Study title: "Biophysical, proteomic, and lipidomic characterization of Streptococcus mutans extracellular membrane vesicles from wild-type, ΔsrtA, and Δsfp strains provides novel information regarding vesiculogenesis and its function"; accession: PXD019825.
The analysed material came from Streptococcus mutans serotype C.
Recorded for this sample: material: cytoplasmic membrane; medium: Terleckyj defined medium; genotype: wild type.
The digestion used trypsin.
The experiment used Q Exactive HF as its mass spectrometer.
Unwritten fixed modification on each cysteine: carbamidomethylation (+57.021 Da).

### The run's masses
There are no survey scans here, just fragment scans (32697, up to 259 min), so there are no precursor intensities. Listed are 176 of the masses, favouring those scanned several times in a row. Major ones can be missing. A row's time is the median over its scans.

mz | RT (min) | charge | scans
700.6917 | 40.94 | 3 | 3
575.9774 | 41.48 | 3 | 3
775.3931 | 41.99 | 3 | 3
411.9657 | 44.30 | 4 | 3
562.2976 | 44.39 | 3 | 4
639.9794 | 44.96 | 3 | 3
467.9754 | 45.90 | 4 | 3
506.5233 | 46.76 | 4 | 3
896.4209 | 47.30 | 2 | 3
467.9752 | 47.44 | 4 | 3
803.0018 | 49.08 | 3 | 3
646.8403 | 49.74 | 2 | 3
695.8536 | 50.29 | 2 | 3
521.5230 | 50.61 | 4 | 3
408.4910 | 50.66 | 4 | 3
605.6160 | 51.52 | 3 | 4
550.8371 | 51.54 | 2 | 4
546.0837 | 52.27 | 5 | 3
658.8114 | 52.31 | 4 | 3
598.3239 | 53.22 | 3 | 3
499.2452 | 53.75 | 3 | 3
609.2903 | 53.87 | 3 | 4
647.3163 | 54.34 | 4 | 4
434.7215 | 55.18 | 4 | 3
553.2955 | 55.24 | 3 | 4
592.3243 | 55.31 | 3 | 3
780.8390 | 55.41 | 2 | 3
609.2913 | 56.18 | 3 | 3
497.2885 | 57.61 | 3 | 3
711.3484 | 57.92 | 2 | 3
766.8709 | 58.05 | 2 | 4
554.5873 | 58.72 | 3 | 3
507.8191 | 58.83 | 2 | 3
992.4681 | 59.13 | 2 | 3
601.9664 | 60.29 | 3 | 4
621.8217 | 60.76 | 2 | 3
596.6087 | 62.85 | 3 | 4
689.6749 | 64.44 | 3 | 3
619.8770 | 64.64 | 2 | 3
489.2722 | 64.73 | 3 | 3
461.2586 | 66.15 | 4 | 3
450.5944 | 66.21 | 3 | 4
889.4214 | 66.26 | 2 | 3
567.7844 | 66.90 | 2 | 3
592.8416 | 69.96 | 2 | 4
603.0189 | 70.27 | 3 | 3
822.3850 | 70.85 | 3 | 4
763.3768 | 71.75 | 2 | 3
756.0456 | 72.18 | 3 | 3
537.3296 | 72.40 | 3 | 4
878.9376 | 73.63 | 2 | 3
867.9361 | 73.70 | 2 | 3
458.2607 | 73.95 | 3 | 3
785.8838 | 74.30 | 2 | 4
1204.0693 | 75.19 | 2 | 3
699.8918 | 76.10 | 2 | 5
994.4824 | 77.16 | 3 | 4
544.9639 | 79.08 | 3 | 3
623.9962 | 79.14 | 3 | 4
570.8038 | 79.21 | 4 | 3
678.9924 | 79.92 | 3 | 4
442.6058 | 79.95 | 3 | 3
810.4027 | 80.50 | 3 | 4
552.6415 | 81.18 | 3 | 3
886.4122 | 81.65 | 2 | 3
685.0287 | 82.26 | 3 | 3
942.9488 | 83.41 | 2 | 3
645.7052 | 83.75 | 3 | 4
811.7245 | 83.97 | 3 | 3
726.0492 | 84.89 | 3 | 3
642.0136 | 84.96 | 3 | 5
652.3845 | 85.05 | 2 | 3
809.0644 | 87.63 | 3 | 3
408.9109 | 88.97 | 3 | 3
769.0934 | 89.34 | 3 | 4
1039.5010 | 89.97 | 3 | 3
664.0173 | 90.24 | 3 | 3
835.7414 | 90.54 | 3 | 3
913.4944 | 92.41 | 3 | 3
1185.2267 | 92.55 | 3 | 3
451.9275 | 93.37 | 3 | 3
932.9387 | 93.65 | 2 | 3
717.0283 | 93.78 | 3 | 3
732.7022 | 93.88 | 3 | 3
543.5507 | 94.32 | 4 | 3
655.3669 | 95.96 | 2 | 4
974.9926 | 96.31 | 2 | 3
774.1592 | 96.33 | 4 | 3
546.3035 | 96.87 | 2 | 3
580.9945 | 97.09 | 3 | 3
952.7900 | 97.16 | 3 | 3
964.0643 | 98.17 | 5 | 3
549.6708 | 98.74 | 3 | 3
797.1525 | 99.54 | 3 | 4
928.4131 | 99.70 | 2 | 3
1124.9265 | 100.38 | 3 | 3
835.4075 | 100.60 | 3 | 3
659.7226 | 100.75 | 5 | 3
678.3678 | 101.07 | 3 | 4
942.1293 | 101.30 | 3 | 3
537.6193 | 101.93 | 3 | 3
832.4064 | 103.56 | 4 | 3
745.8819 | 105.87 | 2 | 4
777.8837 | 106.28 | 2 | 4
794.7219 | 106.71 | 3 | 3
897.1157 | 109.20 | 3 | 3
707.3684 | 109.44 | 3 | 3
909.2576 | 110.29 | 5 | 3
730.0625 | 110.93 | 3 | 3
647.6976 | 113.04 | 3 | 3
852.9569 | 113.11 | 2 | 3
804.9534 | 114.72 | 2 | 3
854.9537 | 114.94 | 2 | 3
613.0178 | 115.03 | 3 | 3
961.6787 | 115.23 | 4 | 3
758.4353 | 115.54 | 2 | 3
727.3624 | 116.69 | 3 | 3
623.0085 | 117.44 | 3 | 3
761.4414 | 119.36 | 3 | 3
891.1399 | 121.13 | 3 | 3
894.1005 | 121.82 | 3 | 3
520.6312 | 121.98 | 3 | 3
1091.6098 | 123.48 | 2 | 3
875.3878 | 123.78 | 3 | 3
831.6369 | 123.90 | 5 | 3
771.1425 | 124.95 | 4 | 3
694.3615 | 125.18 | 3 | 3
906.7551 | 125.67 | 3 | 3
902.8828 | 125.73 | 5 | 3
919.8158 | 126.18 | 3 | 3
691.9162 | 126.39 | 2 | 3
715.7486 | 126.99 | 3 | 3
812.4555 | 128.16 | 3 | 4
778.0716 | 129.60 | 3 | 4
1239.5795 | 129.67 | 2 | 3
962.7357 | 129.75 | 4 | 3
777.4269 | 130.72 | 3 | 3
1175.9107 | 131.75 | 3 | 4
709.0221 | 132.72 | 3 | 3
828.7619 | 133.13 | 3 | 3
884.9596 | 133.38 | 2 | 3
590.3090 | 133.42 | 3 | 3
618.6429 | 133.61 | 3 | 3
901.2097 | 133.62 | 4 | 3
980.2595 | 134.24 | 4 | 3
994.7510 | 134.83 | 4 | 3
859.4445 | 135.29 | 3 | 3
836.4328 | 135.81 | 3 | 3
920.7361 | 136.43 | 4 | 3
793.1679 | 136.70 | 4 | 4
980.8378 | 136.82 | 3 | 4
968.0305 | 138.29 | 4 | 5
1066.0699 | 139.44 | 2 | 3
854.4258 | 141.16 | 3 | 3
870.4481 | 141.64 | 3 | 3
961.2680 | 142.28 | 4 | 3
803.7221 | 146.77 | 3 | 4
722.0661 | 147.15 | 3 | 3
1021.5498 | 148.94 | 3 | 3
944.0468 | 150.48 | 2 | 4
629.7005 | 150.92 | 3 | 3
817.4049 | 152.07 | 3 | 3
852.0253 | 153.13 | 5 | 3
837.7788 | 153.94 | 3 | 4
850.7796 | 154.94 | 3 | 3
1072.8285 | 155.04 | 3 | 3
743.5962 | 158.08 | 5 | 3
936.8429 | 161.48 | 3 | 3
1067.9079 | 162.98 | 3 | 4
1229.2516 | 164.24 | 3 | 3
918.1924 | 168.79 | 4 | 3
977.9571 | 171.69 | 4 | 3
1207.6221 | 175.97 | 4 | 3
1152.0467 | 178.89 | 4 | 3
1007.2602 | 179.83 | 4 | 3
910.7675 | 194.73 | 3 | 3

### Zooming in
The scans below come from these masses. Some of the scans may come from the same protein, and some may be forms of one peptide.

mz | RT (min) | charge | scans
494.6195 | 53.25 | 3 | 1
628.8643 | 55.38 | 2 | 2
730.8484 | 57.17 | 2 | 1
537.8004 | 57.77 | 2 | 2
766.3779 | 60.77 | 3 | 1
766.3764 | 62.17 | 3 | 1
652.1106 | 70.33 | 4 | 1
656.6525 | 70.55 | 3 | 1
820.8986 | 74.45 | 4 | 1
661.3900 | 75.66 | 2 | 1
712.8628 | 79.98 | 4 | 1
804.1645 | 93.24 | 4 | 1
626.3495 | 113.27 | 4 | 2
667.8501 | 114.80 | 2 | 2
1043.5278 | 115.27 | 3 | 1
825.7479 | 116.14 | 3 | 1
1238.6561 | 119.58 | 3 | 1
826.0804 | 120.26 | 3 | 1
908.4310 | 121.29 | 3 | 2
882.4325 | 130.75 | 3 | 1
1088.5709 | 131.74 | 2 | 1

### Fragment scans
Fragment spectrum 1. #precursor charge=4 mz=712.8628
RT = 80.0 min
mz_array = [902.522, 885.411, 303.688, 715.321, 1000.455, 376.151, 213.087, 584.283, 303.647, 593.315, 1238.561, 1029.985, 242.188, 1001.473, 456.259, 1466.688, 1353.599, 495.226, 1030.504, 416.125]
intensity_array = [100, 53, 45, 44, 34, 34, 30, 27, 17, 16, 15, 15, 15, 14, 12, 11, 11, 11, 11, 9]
Leading candidate: LKGYQSIVVQHEIDHTN(deam)GIMFFDR
Confidence: 0.90
Source protein: Peptide deformylase (def, Q8DWC2)
Ion assignments:
| m/z | ion |
|---|---|
| 242.188 | b2 |
| 584.283 | y4 |
| 715.321 | y5 |
| 1000.455 | y8 |
| 1029.985 | y17++ |
| 1238.561 | y10 |
| 1353.599 | y11 |
| 1466.688 | y12 |

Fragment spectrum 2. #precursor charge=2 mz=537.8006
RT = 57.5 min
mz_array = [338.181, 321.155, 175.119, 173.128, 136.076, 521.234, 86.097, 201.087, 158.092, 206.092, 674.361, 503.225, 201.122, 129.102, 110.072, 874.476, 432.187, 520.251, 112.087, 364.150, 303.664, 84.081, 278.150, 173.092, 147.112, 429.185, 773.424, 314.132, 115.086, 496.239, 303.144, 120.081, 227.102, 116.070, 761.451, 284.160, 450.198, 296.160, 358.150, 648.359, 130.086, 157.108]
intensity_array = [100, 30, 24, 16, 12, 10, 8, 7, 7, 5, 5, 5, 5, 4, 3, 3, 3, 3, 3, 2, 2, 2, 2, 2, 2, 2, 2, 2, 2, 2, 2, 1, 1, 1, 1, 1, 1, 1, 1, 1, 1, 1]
Leading candidate: SLTVGNWAVK
Confidence: 0.90
Source protein: Glucanase (SMU_1432c, Q8CVC4)
Ion assignments:
| m/z | ion |
|---|---|
| 84.081 | immonium K-NH3 |
| 86.097 | immonium L/I |
| 129.102 | y1-H2O |
| 130.086 | y1-NH3 |
| 147.112 | y1 |
| 173.128 | a2 |
| 201.122 | b2 |
| 284.160 | b3-H2O |
| 674.361 | y6 |
| 773.424 | y7 |
| 874.476 | y8 |

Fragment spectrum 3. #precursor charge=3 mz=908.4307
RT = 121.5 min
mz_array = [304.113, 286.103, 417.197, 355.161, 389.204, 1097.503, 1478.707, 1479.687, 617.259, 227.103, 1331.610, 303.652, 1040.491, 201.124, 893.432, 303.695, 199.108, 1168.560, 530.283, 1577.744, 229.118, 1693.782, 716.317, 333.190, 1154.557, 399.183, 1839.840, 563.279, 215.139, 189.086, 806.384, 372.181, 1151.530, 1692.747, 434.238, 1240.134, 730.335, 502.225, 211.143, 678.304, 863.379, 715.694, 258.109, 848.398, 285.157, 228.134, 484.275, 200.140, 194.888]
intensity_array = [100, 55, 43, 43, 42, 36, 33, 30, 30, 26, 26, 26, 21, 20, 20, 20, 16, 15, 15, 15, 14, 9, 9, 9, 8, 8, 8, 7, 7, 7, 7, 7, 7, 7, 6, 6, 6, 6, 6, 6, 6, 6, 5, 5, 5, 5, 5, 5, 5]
Leading candidate: TSDILPEQFDVFYQFSKDETWK
Confidence: 0.99
Source protein: Glucanase (SMU_1432c, Q8CVC4)
Ion assignments:
| m/z | ion |
|---|---|
| 189.086 | b2 |
| 199.108 | internal PE-CO |
| 201.124 | internal DI-CO |
| 211.143 | internal LP |
| 227.103 | internal PE |
| 229.118 | internal DI |
| 258.109 | internal EQ |
| 286.103 | b3-H2O |
| 304.113 | b3 |
| 333.190 | y2 |
| 355.161 | internal PEQ |
| 389.204 | a4 |
| 399.183 | b4-H2O |
| 417.197 | b4 |
| 434.238 | y3 |
| 502.225 | internal PEQF |
| 530.283 | b5 |
| 563.279 | y4 |
| 678.304 | y5 |
| 716.317 | internal PEQFDV |
| 893.432 | y7 |
| 1040.491 | y8 |
| 1097.503 | y17++ |
| 1151.530 | y9-NH3 |
| 1168.560 | y9 |
| 1331.610 | y10 |
| 1478.707 | y11 |
| 1577.744 | y12 |
| 1839.840 | y14 |

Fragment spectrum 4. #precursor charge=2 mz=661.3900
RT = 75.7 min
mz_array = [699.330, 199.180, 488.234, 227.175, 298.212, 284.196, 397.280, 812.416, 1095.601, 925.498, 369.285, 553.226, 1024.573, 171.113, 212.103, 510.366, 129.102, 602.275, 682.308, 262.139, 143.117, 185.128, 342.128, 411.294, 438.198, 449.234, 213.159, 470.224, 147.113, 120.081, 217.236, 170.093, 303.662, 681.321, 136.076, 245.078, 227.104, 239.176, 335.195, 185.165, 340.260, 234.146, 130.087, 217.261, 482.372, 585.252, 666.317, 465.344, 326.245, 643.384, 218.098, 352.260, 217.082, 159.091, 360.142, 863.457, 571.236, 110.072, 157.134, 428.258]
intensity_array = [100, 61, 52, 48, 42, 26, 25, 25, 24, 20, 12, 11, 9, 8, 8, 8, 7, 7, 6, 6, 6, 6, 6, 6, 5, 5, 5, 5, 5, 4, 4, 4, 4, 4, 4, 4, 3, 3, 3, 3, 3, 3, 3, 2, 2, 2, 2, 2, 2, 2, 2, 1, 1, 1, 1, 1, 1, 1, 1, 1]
Leading candidate: IIAVLIPNPEDK
Confidence: 0.99
Source protein: Peptide deformylase (def, Q8DWC2)
Ion assignments:
| m/z | ion |
|---|---|
| 129.102 | y1-H2O |
| 130.087 | y1-NH3 |
| 143.117 | internal AV-CO |
| 147.113 | y1 |
| 157.134 | internal IA-CO |
| 171.113 | internal AV |
| 185.128 | internal IA |
| 185.165 | internal VL-CO |
| 199.180 | a2 |
| 212.103 | internal PN |
| 213.159 | internal VL |
| 217.082 | internal ED-CO |
| 227.104 | internal PE |
| 227.175 | b2 |
| 245.078 | internal ED |
| 262.139 | y2 |
| 284.196 | internal IAV |
| 298.212 | b3 |
| 326.245 | internal VLI |
| 342.128 | internal PED |
| 369.285 | a4 |
| 397.280 | b4 |
| 438.198 | internal PNPE |
| 470.224 | y4-H2O |
| 482.372 | a5 |
| 488.234 | y4 |
| 510.366 | b5 |
| 553.226 | internal PNPED |
| 585.252 | y5-NH3 |
| 602.275 | y5 |
| 681.321 | y6-H2O |
| 682.308 | y6-NH3 |
| 699.330 | y6 |
| 812.416 | y7 |
| 925.498 | y8 |
| 1024.573 | y9 |
| 1095.601 | y10 |

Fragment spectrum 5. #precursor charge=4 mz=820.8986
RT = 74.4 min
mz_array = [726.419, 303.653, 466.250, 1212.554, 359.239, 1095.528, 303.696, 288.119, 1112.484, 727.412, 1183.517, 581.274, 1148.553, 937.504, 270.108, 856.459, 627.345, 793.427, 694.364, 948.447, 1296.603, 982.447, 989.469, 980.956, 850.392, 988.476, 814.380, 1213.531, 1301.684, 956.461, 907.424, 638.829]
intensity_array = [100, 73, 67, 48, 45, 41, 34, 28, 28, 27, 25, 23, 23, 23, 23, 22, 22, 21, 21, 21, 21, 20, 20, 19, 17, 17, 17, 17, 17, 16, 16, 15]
Leading candidate: VGVKQDVPNFGYYNAETGKYEGM(ox)EIDIAR at M+1
Confidence: 0.80
Close rivals: VGVKQDVPNFGYYN(deam)AETGKYEGM(ox)EIDIAR - 0.05
Source protein: Transporter substrate-binding domain-containing protein (IGS65_001110, A0AAX1K2U7)
Ion assignments under the best match:
| m/z | ion |
|---|---|
| 270.108 | internal ETG-H2O |
| 288.119 | internal ETG |
| 359.239 | y3 |
| 627.345 | b6 |
| 726.419 | b7 |
| 814.380 | y14++ |
| 937.504 | b9 |
| 956.461 | y17-CH4SO++ |
| 988.476 | y17++ |
| 1148.553 | y10-CH4SO |
| 1212.554 | y10 |

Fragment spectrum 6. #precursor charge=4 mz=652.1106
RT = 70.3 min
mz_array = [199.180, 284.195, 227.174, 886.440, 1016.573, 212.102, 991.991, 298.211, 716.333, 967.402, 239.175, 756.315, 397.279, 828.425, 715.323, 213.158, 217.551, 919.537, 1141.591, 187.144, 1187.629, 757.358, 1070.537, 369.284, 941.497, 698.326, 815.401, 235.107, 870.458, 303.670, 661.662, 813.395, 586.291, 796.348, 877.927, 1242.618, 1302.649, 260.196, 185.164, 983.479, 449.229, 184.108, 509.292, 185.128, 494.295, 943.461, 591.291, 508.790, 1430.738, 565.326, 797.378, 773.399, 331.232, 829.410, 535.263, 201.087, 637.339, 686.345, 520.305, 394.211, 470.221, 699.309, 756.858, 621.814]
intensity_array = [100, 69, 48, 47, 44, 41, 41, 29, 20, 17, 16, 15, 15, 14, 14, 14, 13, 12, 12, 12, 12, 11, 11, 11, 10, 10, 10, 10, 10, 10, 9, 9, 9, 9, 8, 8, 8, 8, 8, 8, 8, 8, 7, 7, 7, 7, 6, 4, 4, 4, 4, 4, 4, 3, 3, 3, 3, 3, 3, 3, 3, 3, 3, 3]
Compared with scan 4, this peptide measures about 1283.65 Da heavier. Recurring here: that scan's b2, b3 and b4. Moved by the same mass: scan 4's y1 to 1430.738 (y13 here).
Leading candidate: IIAVLIPNPEDKDGNPPKEAYALK
Confidence: 0.99
Source protein: Peptide deformylase (def, Q8DWC2)
Ion assignments:
| m/z | ion |
|---|---|
| 184.108 | internal PN-CO |
| 185.128 | internal IA |
| 185.164 | internal VL-CO |
| 199.180 | a2 |
| 201.087 | internal EA |
| 212.102 | internal PN |
| 213.158 | internal VL |
| 227.174 | b2 |
| 235.107 | internal AY |
| 260.196 | y2 |
| 284.195 | internal IAV |
| 298.211 | b3 |
| 331.232 | y3 |
| 369.284 | a4 |
| 397.279 | b4 |
| 470.221 | internal PEDK |
| 494.295 | y4 |
| 508.790 | y9++ |
| 565.326 | y5 |
| 591.291 | y16+++ |
| 661.662 | y18+++ |
| 686.345 | internal PPKEAY |
| 773.399 | y14++ |
| 829.410 | y15-NH3++ |
| 877.927 | y16-NH3++ |
| 886.440 | y16++ |
| 943.461 | y17++ |
| 983.479 | y18-NH3++ |
| 991.991 | y18++ |
| 1016.573 | y9 |
| 1187.629 | y11 |
| 1302.649 | y12 |
| 1430.738 | y13 |
Probable co-eluting peptide: TLNHSYVNSSDFTAELLEHTNSK (4+, m/z 652.56): y5 586.291, b6 716.333, b7 815.401, y8 941.497, y9 1070.537, y11 1242.618

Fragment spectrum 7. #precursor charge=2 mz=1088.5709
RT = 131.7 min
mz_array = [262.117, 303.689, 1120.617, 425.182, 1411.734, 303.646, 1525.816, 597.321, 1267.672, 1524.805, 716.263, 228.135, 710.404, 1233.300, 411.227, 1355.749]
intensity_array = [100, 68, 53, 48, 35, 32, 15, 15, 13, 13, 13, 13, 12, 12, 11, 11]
Leading candidate: FNYVQLGSFPELAISLYSK
Confidence: 0.90
Source protein: Transporter substrate-binding domain-containing protein (IGS65_001110, A0AAX1K2U7)
Ion assignments:
| m/z | ion |
|---|---|
| 228.135 | internal VQ |
| 262.117 | b2 |
| 425.182 | b3 |
| 597.321 | y5 |
| 710.404 | y6 |
| 1120.617 | y10 |
| 1267.672 | y11 |
| 1411.734 | y13 |
| 1524.805 | y14 |
| 1525.816 | y14 iso1 |

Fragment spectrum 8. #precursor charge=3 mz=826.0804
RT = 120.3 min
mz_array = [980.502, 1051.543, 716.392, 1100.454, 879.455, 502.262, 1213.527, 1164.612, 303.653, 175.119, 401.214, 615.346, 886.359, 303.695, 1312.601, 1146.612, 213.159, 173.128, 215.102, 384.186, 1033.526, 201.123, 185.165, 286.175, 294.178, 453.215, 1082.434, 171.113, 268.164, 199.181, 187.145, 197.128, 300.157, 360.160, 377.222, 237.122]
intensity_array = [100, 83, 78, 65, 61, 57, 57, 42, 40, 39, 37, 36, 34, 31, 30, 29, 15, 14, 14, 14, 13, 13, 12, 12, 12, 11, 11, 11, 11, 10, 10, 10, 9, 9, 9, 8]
Leading candidate: EPLMDN(deam)GQVDLVIATYTITPER
Confidence: 0.85
Close rivals: EPLMDNGQ(deam)VDLVIATYTITPER - 0.10
Source protein: Transporter substrate-binding domain-containing protein (IGS65_001110, A0AAX1K2U7)
Ion assignments under the best match:
| m/z | ion |
|---|---|
| 175.119 | y1 |
| 185.165 | internal LV-CO |
| 213.159 | internal LV |
| 215.102 | internal VD |
| 268.164 | internal IAT-H2O |
| 286.175 | internal IAT |
| 360.160 | internal LMD |
| 384.186 | y3-NH3 |
| 401.214 | y3 |
| 453.215 | b4-H2O |
| 502.262 | y4 |
| 615.346 | y5 |
| 716.392 | y6 |
| 879.455 | y7 |
| 886.359 | b8 |
| 980.502 | y8 |
| 1033.526 | y9-H2O |
| 1051.543 | y9 |
| 1082.434 | b10-H2O |
| 1100.454 | b10 |
| 1146.612 | y10-H2O |
| 1164.612 | y10 |
| 1213.527 | b11 |
| 1312.601 | b12 |

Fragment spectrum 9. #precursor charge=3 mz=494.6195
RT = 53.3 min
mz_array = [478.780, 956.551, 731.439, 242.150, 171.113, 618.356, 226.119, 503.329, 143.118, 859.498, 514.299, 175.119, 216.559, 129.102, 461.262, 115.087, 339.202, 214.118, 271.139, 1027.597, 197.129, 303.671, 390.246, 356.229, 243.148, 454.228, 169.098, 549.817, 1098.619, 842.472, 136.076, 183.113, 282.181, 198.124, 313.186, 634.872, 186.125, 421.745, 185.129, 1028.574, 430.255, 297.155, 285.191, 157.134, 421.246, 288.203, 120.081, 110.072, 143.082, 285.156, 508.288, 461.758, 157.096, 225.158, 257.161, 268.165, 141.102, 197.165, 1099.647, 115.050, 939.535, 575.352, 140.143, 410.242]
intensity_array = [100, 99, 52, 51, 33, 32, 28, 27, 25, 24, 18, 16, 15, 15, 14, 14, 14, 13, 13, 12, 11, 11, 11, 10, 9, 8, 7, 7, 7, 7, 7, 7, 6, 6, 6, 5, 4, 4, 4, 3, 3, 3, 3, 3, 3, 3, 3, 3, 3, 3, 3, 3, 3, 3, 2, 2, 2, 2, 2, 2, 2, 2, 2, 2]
Leading candidate: GGVGLAAPQLDISKR
Confidence: 0.99
Source protein: Peptide deformylase (def, Q8DWC2)
Ion assignments:
| m/z | ion |
|---|---|
| 115.050 | b2 |
| 115.087 | internal AA-CO |
| 129.102 | internal GV-CO |
| 141.102 | internal AP-CO |
| 143.082 | internal AA |
| 143.118 | internal GL-CO |
| 157.096 | internal GV |
| 157.134 | internal LA-CO |
| 169.098 | internal AP |
| 171.113 | internal GL |
| 175.119 | y1 |
| 185.129 | internal LA |
| 186.125 | a3 |
| 198.124 | internal PQ-CO |
| 214.118 | b3 |
| 226.119 | internal PQ |
| 242.150 | internal QL |
| 271.139 | b4 |
| 297.155 | internal APQ |
| 313.186 | internal GLAA |
| 339.202 | internal PQL |
| 390.246 | y3 |
| 410.242 | internal APQL |
| 421.246 | y7-H2O++ |
| 421.745 | y7-NH3++ |
| 430.255 | y7++ |
| 454.228 | internal PQLD |
| 478.780 | y8++ |
| 503.329 | y4 |
| 508.288 | b7-H2O |
| 514.299 | y9++ |
| 549.817 | y10++ |
| 618.356 | y5 |
| 634.872 | y12++ |
| 731.439 | y6 |
| 842.472 | y7-NH3 |
| 859.498 | y7 |
| 939.535 | y8-NH3 |
| 956.551 | y8 |
| 1027.597 | y9 |
| 1098.619 | y10 |

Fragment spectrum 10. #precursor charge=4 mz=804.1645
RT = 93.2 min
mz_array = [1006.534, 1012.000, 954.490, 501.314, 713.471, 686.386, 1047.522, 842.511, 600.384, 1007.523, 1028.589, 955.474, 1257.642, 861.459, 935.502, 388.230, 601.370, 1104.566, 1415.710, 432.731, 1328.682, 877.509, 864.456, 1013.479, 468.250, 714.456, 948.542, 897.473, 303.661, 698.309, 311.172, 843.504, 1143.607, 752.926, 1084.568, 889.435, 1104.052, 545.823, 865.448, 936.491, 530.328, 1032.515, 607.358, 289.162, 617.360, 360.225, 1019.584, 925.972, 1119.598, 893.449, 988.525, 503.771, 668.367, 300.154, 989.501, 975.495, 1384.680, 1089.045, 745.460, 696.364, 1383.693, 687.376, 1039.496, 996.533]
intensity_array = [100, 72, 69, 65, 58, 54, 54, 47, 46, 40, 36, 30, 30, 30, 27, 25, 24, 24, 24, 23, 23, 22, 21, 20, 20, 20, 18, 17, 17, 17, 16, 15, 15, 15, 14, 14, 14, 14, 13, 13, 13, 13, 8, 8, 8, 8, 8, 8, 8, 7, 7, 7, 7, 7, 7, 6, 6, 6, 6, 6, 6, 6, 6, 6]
Leading candidate: IIAHSVQDAALADGEGCLSVDRVVEGYVIR at M+1
Confidence: 0.90
Source protein: Peptide deformylase (def, Q8DWC2)
Ion assignments:
| m/z | ion |
|---|---|
| 300.154 | internal LAD |
| 432.731 | b8++ |
| 468.250 | b9++ |
| 503.771 | b10++ |
| 545.823 | y9++ |
| 607.358 | y5 |
| 687.376 | y12-H2O++ |
| 752.926 | y13++ |
| 861.459 | y15++ |
| 864.456 | b8 |
| 925.972 | y16++ |
| 935.502 | b9 |
| 954.490 | y17++ |
| 988.525 | b10-H2O |
| 989.501 | b10-NH3 |
| 1006.534 | b10 |
| 1012.000 | y18++ |
| 1047.522 | y19++ |
| 1104.052 | y20++ |
| 1119.598 | b11 |

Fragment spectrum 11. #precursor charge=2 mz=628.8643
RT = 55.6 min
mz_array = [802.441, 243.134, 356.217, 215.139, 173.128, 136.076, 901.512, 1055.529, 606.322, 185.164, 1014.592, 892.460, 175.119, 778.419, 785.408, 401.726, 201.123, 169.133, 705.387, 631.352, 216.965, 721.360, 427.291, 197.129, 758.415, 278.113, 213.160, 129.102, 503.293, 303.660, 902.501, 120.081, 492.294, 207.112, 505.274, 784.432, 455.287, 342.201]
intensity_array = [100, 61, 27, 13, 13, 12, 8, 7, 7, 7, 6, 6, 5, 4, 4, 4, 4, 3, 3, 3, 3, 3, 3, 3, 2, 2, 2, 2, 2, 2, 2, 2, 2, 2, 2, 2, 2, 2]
Leading candidate: LELVPVTTQTR
Confidence: 0.99
Source protein: Transporter substrate-binding domain-containing protein (IGS65_001110, A0AAX1K2U7)
Ion assignments:
| m/z | ion |
|---|---|
| 169.133 | internal VP-CO |
| 175.119 | y1 |
| 185.164 | internal LV-CO |
| 197.129 | internal VP |
| 213.160 | internal LV |
| 215.139 | a2 |
| 243.134 | b2 |
| 303.660 | y5++ |
| 342.201 | internal ELV |
| 356.217 | b3 |
| 401.726 | y7++ |
| 427.291 | a4 |
| 455.287 | b4 |
| 505.274 | y4 |
| 606.322 | y5 |
| 705.387 | y6 |
| 784.432 | y7-H2O |
| 785.408 | y7-NH3 |
| 802.441 | y7 |
| 901.512 | y8 |
| 1014.592 | y9 |
Probable co-eluting peptide: SIYNFQQSIR (2+, m/z 628.33): b2 201.123, y4 503.293, y5 631.352, y6 778.419, y7 892.460, y8 1055.529

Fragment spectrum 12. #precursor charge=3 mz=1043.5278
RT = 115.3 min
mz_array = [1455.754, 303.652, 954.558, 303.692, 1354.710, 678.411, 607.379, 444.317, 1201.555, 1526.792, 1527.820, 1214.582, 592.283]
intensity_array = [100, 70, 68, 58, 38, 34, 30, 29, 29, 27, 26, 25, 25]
Leading candidate: QNIKTDGSIEDLSNSATDGDLYIAYALIK
Confidence: 0.90
Source protein: Glucanase (SMU_1432c, Q8CVC4)
Ion assignments:
| m/z | ion |
|---|---|
| 444.317 | y4 |
| 592.283 | b11-H2O++ |
| 607.379 | y5 |
| 678.411 | y6 |
| 954.558 | y8 |
| 1201.555 | b11 |
| 1354.710 | y12 |
| 1455.754 | y13 |
| 1526.792 | y14 |

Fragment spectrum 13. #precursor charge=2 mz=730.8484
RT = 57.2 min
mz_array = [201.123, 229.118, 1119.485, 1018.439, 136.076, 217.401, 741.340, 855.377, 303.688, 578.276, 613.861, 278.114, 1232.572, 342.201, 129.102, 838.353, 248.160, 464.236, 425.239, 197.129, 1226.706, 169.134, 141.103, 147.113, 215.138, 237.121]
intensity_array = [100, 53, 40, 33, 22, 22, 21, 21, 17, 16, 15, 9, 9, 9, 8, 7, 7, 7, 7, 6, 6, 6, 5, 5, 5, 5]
Leading candidate: DILTYNYNSETK
Confidence: 0.99
Source protein: Glucanase (SMU_1432c, Q8CVC4)
Ion assignments:
| m/z | ion |
|---|---|
| 129.102 | y1-H2O |
| 136.076 | immonium Y |
| 147.113 | y1 |
| 197.129 | internal LT-H2O |
| 201.123 | a2 |
| 215.138 | internal LT |
| 229.118 | b2 |
| 248.160 | y2 |
| 278.114 | internal YN |
| 342.201 | b3 |
| 425.239 | b4-H2O |
| 464.236 | y4 |
| 578.276 | y5 |
| 741.340 | y6 |
| 838.353 | y7-NH3 |
| 855.377 | y7 |
| 1018.439 | y8 |
| 1119.485 | y9 |
| 1232.572 | y10 |

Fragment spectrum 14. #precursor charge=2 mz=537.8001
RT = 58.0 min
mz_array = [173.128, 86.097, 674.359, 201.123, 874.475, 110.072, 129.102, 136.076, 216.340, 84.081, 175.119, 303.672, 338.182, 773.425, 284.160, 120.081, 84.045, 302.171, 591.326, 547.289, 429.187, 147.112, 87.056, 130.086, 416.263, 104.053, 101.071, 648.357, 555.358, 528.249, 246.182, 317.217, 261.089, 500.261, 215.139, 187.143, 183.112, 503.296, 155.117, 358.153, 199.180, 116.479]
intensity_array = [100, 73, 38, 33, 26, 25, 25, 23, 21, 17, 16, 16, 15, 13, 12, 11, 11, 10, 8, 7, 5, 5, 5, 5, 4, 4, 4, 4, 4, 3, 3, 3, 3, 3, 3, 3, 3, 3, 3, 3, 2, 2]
Same precursor as scan 2. Recurring here: scan 2's b2, y1, y6, y7 and y8.
Leading candidate: SLTVGNWAVK
Confidence: 0.99
Source protein: Glucanase (SMU_1432c, Q8CVC4)
Ion assignments:
| m/z | ion |
|---|---|
| 84.081 | immonium K-NH3 |
| 86.097 | immonium L/I |
| 87.056 | immonium N |
| 129.102 | y1-H2O |
| 130.086 | y1-NH3 |
| 147.112 | y1 |
| 173.128 | a2 |
| 183.112 | b2-H2O |
| 187.143 | internal LT-CO |
| 201.123 | b2 |
| 215.139 | internal LT |
| 246.182 | y2 |
| 284.160 | b3-H2O |
| 302.171 | b3 |
| 317.217 | y3 |
| 358.153 | internal GNW |
| 429.187 | internal GNWA |
| 503.296 | y4 |
| 674.359 | y6 |
| 773.425 | y7 |
| 874.475 | y8 |

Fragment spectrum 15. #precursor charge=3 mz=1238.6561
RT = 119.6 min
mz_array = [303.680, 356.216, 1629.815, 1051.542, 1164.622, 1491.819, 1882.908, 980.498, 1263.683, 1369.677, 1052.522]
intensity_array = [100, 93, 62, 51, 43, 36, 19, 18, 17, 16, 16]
Leading candidate: LELVPVTTQTREPLMDNGQVDLVIATYTITPER at M+1
Confidence: 0.60
Source protein: Transporter substrate-binding domain-containing protein (IGS65_001110, A0AAX1K2U7), if the peptide is right
Ion assignments:
| m/z | ion |
|---|---|
| 356.216 | b3 |
| 980.498 | y8 |
| 1051.542 | y9 |
| 1164.622 | y10 |
| 1263.683 | y11 |
| 1491.819 | y13 |
| 1629.815 | y29++ |

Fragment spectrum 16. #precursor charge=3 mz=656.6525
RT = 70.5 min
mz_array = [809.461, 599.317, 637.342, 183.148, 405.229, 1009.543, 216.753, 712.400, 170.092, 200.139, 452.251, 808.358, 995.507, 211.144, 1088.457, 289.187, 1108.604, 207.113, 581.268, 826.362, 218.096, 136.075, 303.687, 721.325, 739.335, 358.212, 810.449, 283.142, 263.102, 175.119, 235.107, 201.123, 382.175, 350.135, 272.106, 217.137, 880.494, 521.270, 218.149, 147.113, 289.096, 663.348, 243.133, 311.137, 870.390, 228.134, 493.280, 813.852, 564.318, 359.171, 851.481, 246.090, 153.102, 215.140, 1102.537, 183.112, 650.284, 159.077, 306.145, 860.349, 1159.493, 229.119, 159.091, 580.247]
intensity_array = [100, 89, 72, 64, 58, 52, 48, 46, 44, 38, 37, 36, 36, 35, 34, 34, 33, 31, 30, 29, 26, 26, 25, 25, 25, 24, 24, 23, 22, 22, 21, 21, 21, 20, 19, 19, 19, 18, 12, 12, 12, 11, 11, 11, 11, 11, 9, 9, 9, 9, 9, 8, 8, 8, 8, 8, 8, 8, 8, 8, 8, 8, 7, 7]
Leading candidate: LDSHQSASFDAPIFYAAK
Confidence: 0.99
Source protein: Glucanase (SMU_1432c, Q8CVC4)
Ion assignments:
| m/z | ion |
|---|---|
| 136.075 | immonium Y |
| 147.113 | y1 |
| 159.077 | internal SA |
| 183.148 | internal PI-CO |
| 200.139 | y2-H2O |
| 201.123 | a2 |
| 207.113 | internal SF-CO |
| 211.144 | internal PI |
| 218.149 | y2 |
| 229.119 | b2 |
| 235.107 | internal SF |
| 263.102 | internal FD |
| 283.142 | internal FY-CO |
| 289.187 | y3 |
| 306.145 | internal ASF |
| 311.137 | internal FY |
| 350.135 | internal SFD |
| 358.212 | internal PIF |
| 382.175 | internal FYA |
| 405.229 | y7++ |
| 452.251 | y4 |
| 580.247 | b11++ |
| 581.268 | b5 |
| 599.317 | y5 |
| 650.284 | b6-H2O |
| 663.348 | internal PIFYAA |
| 712.400 | y6 |
| 721.325 | b7-H2O |
| 739.335 | b7 |
| 808.358 | b8-H2O |
| 809.461 | y7 |
| 826.362 | b8 |
| 880.494 | y8 |
| 995.507 | y9 |
| 1088.457 | b10 |
| 1159.493 | b11 |

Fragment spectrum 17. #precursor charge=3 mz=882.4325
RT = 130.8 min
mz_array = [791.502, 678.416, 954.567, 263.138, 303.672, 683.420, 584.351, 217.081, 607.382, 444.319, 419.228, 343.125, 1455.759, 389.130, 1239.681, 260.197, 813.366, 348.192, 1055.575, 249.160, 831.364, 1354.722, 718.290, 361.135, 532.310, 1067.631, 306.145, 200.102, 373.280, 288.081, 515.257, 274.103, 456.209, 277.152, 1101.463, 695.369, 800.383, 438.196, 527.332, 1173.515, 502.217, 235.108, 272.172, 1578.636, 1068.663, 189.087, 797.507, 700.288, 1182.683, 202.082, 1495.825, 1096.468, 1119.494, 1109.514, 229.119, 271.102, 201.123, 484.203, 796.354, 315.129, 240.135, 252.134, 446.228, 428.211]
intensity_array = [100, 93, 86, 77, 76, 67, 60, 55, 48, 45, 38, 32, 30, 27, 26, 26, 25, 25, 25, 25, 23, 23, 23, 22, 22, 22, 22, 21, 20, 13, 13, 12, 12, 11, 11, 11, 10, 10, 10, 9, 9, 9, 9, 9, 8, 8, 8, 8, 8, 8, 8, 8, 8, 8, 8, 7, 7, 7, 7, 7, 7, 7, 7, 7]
Compared with scan 12, the neutral mass is about 483.29 Da lighter. The peaks in common include scan 12's y4, y5, y6, y8, y12 and y13.
Leading candidate: TDGSIEDLSNSATDGDLYIAYALIK
Confidence: 0.99
Source protein: Glucanase (SMU_1432c, Q8CVC4)
Ion assignments:
| m/z | ion |
|---|---|
| 189.087 | a2 |
| 201.123 | internal SI |
| 202.082 | internal SN |
| 217.081 | b2 |
| 229.119 | internal DL |
| 235.108 | internal AY |
| 249.160 | internal LY-CO |
| 260.197 | y2 |
| 274.103 | b3 |
| 277.152 | internal LY |
| 288.081 | internal DGD |
| 306.145 | internal AYA |
| 343.125 | b4-H2O |
| 348.192 | internal YIA |
| 361.135 | b4 |
| 373.280 | y3 |
| 389.130 | internal TDGD |
| 419.228 | internal IAYA |
| 444.319 | y4 |
| 456.209 | b5-H2O |
| 607.382 | y5 |
| 678.416 | y6 |
| 700.288 | b7-H2O |
| 718.290 | b7 |
| 791.502 | y7 |
| 813.366 | b8-H2O |
| 831.364 | b8 |
| 954.567 | y8 |
| 1067.631 | y9 |
| 1101.463 | b11-H2O |
| 1119.494 | b11 |
| 1182.683 | y10 |
| 1239.681 | y11 |
| 1354.722 | y12 |
| 1455.759 | y13 |
| 1578.636 | b16 |

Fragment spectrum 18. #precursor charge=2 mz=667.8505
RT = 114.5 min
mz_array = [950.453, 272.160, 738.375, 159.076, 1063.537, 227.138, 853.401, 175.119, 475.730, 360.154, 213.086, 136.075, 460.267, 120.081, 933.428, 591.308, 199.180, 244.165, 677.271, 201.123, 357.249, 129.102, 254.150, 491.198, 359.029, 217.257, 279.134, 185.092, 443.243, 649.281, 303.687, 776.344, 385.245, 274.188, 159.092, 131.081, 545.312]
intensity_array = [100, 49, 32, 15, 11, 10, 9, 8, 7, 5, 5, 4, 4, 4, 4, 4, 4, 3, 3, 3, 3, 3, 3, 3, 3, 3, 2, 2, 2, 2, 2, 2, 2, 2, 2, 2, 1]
Leading candidate: TGLLPDFMWVR
Confidence: 0.99
Source protein: Glucanase (SMU_1432c, Q8CVC4)
Ion assignments:
| m/z | ion |
|---|---|
| 120.081 | immonium F |
| 131.081 | a2 |
| 159.076 | b2 |
| 159.092 | immonium W |
| 175.119 | y1 |
| 185.092 | internal PD-CO |
| 213.086 | internal PD |
| 244.165 | a3 |
| 254.150 | b3-H2O |
| 272.160 | b3 |
| 274.188 | y2 |
| 357.249 | a4 |
| 360.154 | internal PDF |
| 385.245 | b4 |
| 443.243 | y3-NH3 |
| 460.267 | y3 |
| 475.730 | y7++ |
| 491.198 | internal PDFM |
| 591.308 | y4 |
| 677.271 | internal PDFMW |
| 738.375 | y5 |
| 776.344 | internal PDFMWV |
| 853.401 | y6 |
| 933.428 | y7-NH3 |
| 950.453 | y7 |
| 1063.537 | y8 |

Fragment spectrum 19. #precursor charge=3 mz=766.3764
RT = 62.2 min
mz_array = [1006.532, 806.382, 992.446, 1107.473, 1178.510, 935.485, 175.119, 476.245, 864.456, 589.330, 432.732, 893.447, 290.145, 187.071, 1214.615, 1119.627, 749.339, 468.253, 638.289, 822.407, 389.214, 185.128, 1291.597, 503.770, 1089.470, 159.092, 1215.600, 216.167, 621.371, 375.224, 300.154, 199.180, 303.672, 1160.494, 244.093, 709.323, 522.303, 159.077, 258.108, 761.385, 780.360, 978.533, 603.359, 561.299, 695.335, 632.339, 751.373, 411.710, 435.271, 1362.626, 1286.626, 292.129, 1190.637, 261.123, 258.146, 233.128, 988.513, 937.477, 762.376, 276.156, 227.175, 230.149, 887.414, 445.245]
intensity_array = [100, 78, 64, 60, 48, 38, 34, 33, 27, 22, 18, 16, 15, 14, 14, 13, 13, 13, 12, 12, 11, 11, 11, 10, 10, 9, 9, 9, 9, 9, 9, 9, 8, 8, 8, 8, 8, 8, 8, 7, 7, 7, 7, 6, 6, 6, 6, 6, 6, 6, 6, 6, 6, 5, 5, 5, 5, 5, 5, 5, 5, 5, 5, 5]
Leading candidate: IIAHSVQDAALADGEGCLSVDR
Confidence: 0.99
Source protein: Peptide deformylase (def, Q8DWC2)
Ion assignments:
| m/z | ion |
|---|---|
| 159.077 | internal DA-CO |
| 175.119 | y1 |
| 185.128 | internal IA |
| 187.071 | internal DA |
| 199.180 | a2 |
| 227.175 | b2 |
| 244.093 | internal QD |
| 258.108 | internal DAA |
| 290.145 | y2 |
| 300.154 | internal LAD |
| 389.214 | y3 |
| 432.732 | b8++ |
| 435.271 | b4 |
| 468.253 | b9++ |
| 476.245 | y4 |
| 503.770 | b10++ |
| 522.303 | b5 |
| 589.330 | y5 |
| 603.359 | b6-H2O |
| 621.371 | b6 |
| 806.382 | y7 |
| 864.456 | b8 |
| 935.485 | b9 |
| 978.533 | a10 |
| 988.513 | b10-H2O |
| 992.446 | y9 |
| 1006.532 | b10 |
| 1089.470 | y10-H2O |
| 1107.473 | y10 |
| 1160.494 | y11-H2O |
| 1178.510 | y11 |
| 1291.597 | y12 |
| 1362.626 | y13 |

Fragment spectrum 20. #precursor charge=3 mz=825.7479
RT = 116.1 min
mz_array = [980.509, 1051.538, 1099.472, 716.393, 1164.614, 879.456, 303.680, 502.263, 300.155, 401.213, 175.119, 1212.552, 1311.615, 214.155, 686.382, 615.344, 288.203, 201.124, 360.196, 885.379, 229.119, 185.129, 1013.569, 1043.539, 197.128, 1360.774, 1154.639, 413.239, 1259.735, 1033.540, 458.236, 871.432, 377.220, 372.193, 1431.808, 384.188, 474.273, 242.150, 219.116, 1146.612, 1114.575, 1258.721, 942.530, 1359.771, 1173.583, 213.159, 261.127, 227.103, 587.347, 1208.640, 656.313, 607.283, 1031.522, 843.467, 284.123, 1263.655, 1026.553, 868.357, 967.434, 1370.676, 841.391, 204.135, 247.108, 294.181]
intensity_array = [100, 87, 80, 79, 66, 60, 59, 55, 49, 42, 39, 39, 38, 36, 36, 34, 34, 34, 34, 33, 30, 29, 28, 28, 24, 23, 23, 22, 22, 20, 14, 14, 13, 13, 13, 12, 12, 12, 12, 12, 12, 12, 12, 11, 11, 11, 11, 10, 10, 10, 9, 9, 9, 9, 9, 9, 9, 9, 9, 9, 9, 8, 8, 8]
Against scan 8, this peptide measures about 1.00 Da lighter. Recurring here: scan 8's y3, y4, y5, y6, y7, y8, y9 and y10. Moved by the same mass: scan 8's b8 to 885.379, b10 to 1099.472, b11 to 1212.552, b12 to 1311.615.
Leading candidate: EPLMDNGQVDLVIATYTITPER
Confidence: 0.90
Source protein: Transporter substrate-binding domain-containing protein (IGS65_001110, A0AAX1K2U7)
Ion assignments:
| m/z | ion |
|---|---|
| 175.119 | y1 |
| 185.129 | internal IA |
| 201.124 | internal DL-CO |
| 213.159 | internal LV |
| 227.103 | b2 |
| 229.119 | internal DL |
| 384.188 | y3-NH3 |
| 401.213 | y3 |
| 413.239 | internal TITP |
| 502.263 | y4 |
| 615.344 | y5 |
| 716.393 | y6 |
| 868.357 | b8-NH3 |
| 879.456 | y7 |
| 885.379 | b8 |
| 980.509 | y8 |
| 1033.540 | y9-H2O |
| 1051.538 | y9 |
| 1099.472 | b10 |
| 1146.612 | y10-H2O |
| 1164.614 | y10 |
| 1212.552 | b11 |
| 1311.615 | b12 |
| 1359.771 | y12-NH3 |

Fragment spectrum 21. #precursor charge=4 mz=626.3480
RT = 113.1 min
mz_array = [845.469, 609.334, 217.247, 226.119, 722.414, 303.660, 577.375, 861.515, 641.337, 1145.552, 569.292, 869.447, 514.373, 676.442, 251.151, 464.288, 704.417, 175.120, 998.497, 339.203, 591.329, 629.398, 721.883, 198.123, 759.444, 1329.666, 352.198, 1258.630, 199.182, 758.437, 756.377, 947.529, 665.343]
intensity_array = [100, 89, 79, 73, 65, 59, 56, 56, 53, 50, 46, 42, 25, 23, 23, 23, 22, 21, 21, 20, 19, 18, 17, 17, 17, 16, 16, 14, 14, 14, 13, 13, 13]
Leading candidate: IHTSVAIPQIIALFELDHSIER
Confidence: 0.99
Source protein: Ascorbate-specific PTS system EIIA component (rmpA, Q93DA9)
Ion assignments:
| m/z | ion |
|---|---|
| 175.120 | y1 |
| 198.123 | internal PQ-CO |
| 226.119 | internal PQ |
| 251.151 | b2 |
| 339.203 | internal IPQ |
| 352.198 | b3 |
| 591.329 | b6-H2O |
| 609.334 | b6 |
| 641.337 | y5 |
| 665.343 | y11++ |
| 704.417 | b7-H2O |
| 721.883 | y12++ |
| 722.414 | b7 |
| 756.377 | y6 |
| 869.447 | y7 |
| 947.529 | b9 |
| 998.497 | y8 |
| 1145.552 | y9 |
| 1258.630 | y10 |
| 1329.666 | y11 |

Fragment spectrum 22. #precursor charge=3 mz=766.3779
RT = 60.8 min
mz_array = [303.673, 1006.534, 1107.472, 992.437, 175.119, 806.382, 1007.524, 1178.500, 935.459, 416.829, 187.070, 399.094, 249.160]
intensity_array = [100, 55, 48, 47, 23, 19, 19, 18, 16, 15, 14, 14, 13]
The same precursor as scan 19. Shared peaks include scan 19's b10, y1, y7, y9, y10 and y11.
Leading candidate: IIAHSVQDAALADGEGCLSVDR
Confidence: 0.90
Source protein: Peptide deformylase (def, Q8DWC2)
Ion assignments:
| m/z | ion |
|---|---|
| 175.119 | y1 |
| 187.070 | internal DA |
| 806.382 | y7 |
| 992.437 | y9 |
| 1006.534 | b10 |
| 1107.472 | y10 |
| 1178.500 | y11 |

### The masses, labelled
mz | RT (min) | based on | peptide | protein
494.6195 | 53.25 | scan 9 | GGVGLAAPQLDISKR | def
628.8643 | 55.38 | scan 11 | LELVPVTTQTR | Transporter substrate-binding domain-containing protein (A0AAX1K2U7)
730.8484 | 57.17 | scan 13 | DILTYNYNSETK | Glucanase (Q8CVC4)
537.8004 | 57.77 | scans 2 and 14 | SLTVGNWAVK | Glucanase (Q8CVC4)
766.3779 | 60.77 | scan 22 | IIAHSVQDAALADGEGCLSVDR | def
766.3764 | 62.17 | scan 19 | IIAHSVQDAALADGEGCLSVDR | def
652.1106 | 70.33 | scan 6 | IIAVLIPNPEDKDGNPPKEAYALK | def
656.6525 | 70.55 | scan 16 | LDSHQSASFDAPIFYAAK | Glucanase (Q8CVC4)
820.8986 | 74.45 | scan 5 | VGVKQDVPNFGYYNAETGKYEGM(ox)EIDIAR at M+1 (uncertain) | Transporter substrate-binding domain-containing protein (A0AAX1K2U7)
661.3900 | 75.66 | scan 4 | IIAVLIPNPEDK | def
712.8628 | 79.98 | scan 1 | LKGYQSIVVQHEIDHTN(deam)GIMFFDR | def
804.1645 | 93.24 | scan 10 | IIAHSVQDAALADGEGCLSVDRVVEGYVIR at M+1 | def
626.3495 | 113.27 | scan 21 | IHTSVAIPQIIALFELDHSIER | rmpA
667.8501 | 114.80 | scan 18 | TGLLPDFMWVR | Glucanase (Q8CVC4)
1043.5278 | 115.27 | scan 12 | QNIKTDGSIEDLSNSATDGDLYIAYALIK | Glucanase (Q8CVC4)
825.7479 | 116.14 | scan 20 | EPLMDNGQVDLVIATYTITPER | Transporter substrate-binding domain-containing protein (A0AAX1K2U7)
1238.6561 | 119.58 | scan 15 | LELVPVTTQTREPLMDNGQVDLVIATYTITPER at M+1 (uncertain) | Transporter substrate-binding domain-containing protein (A0AAX1K2U7), if the peptide is right
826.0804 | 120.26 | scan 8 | EPLMDN(deam)GQVDLVIATYTITPER (site uncertain) | Transporter substrate-binding domain-containing protein (A0AAX1K2U7)
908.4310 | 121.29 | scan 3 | TSDILPEQFDVFYQFSKDETWK | Glucanase (Q8CVC4)
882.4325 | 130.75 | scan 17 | TDGSIEDLSNSATDGDLYIAYALIK | Glucanase (Q8CVC4)
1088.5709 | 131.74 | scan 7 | FNYVQLGSFPELAISLYSK | Transporter substrate-binding domain-containing protein (A0AAX1K2U7)

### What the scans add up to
- Scans 1, 4, 6, 9, 10, 19 and 22: 6 peptides of Peptide deformylase (def, Q8DWC2). These scans cover residues 69-107, 115-144 and 164-187 of its 204 residues.
- Scans 2, 3, 12, 13, 14, 16, 17 and 18: 7 peptides of Glucanase (SMU_1432c, Q8CVC4). These scans cover residues 40-68, 90-111, 121-142, 161-171 and 239-256 of its 295 residues.
- Scans 5, 7, 8, 11 and 20: 4 peptides of Transporter substrate-binding domain-containing protein (IGS65_001110, A0AAX1K2U7). These scans cover residues 47-75, 85-117 and 176-194 of its 270 residues. Scan 15 may belong here too.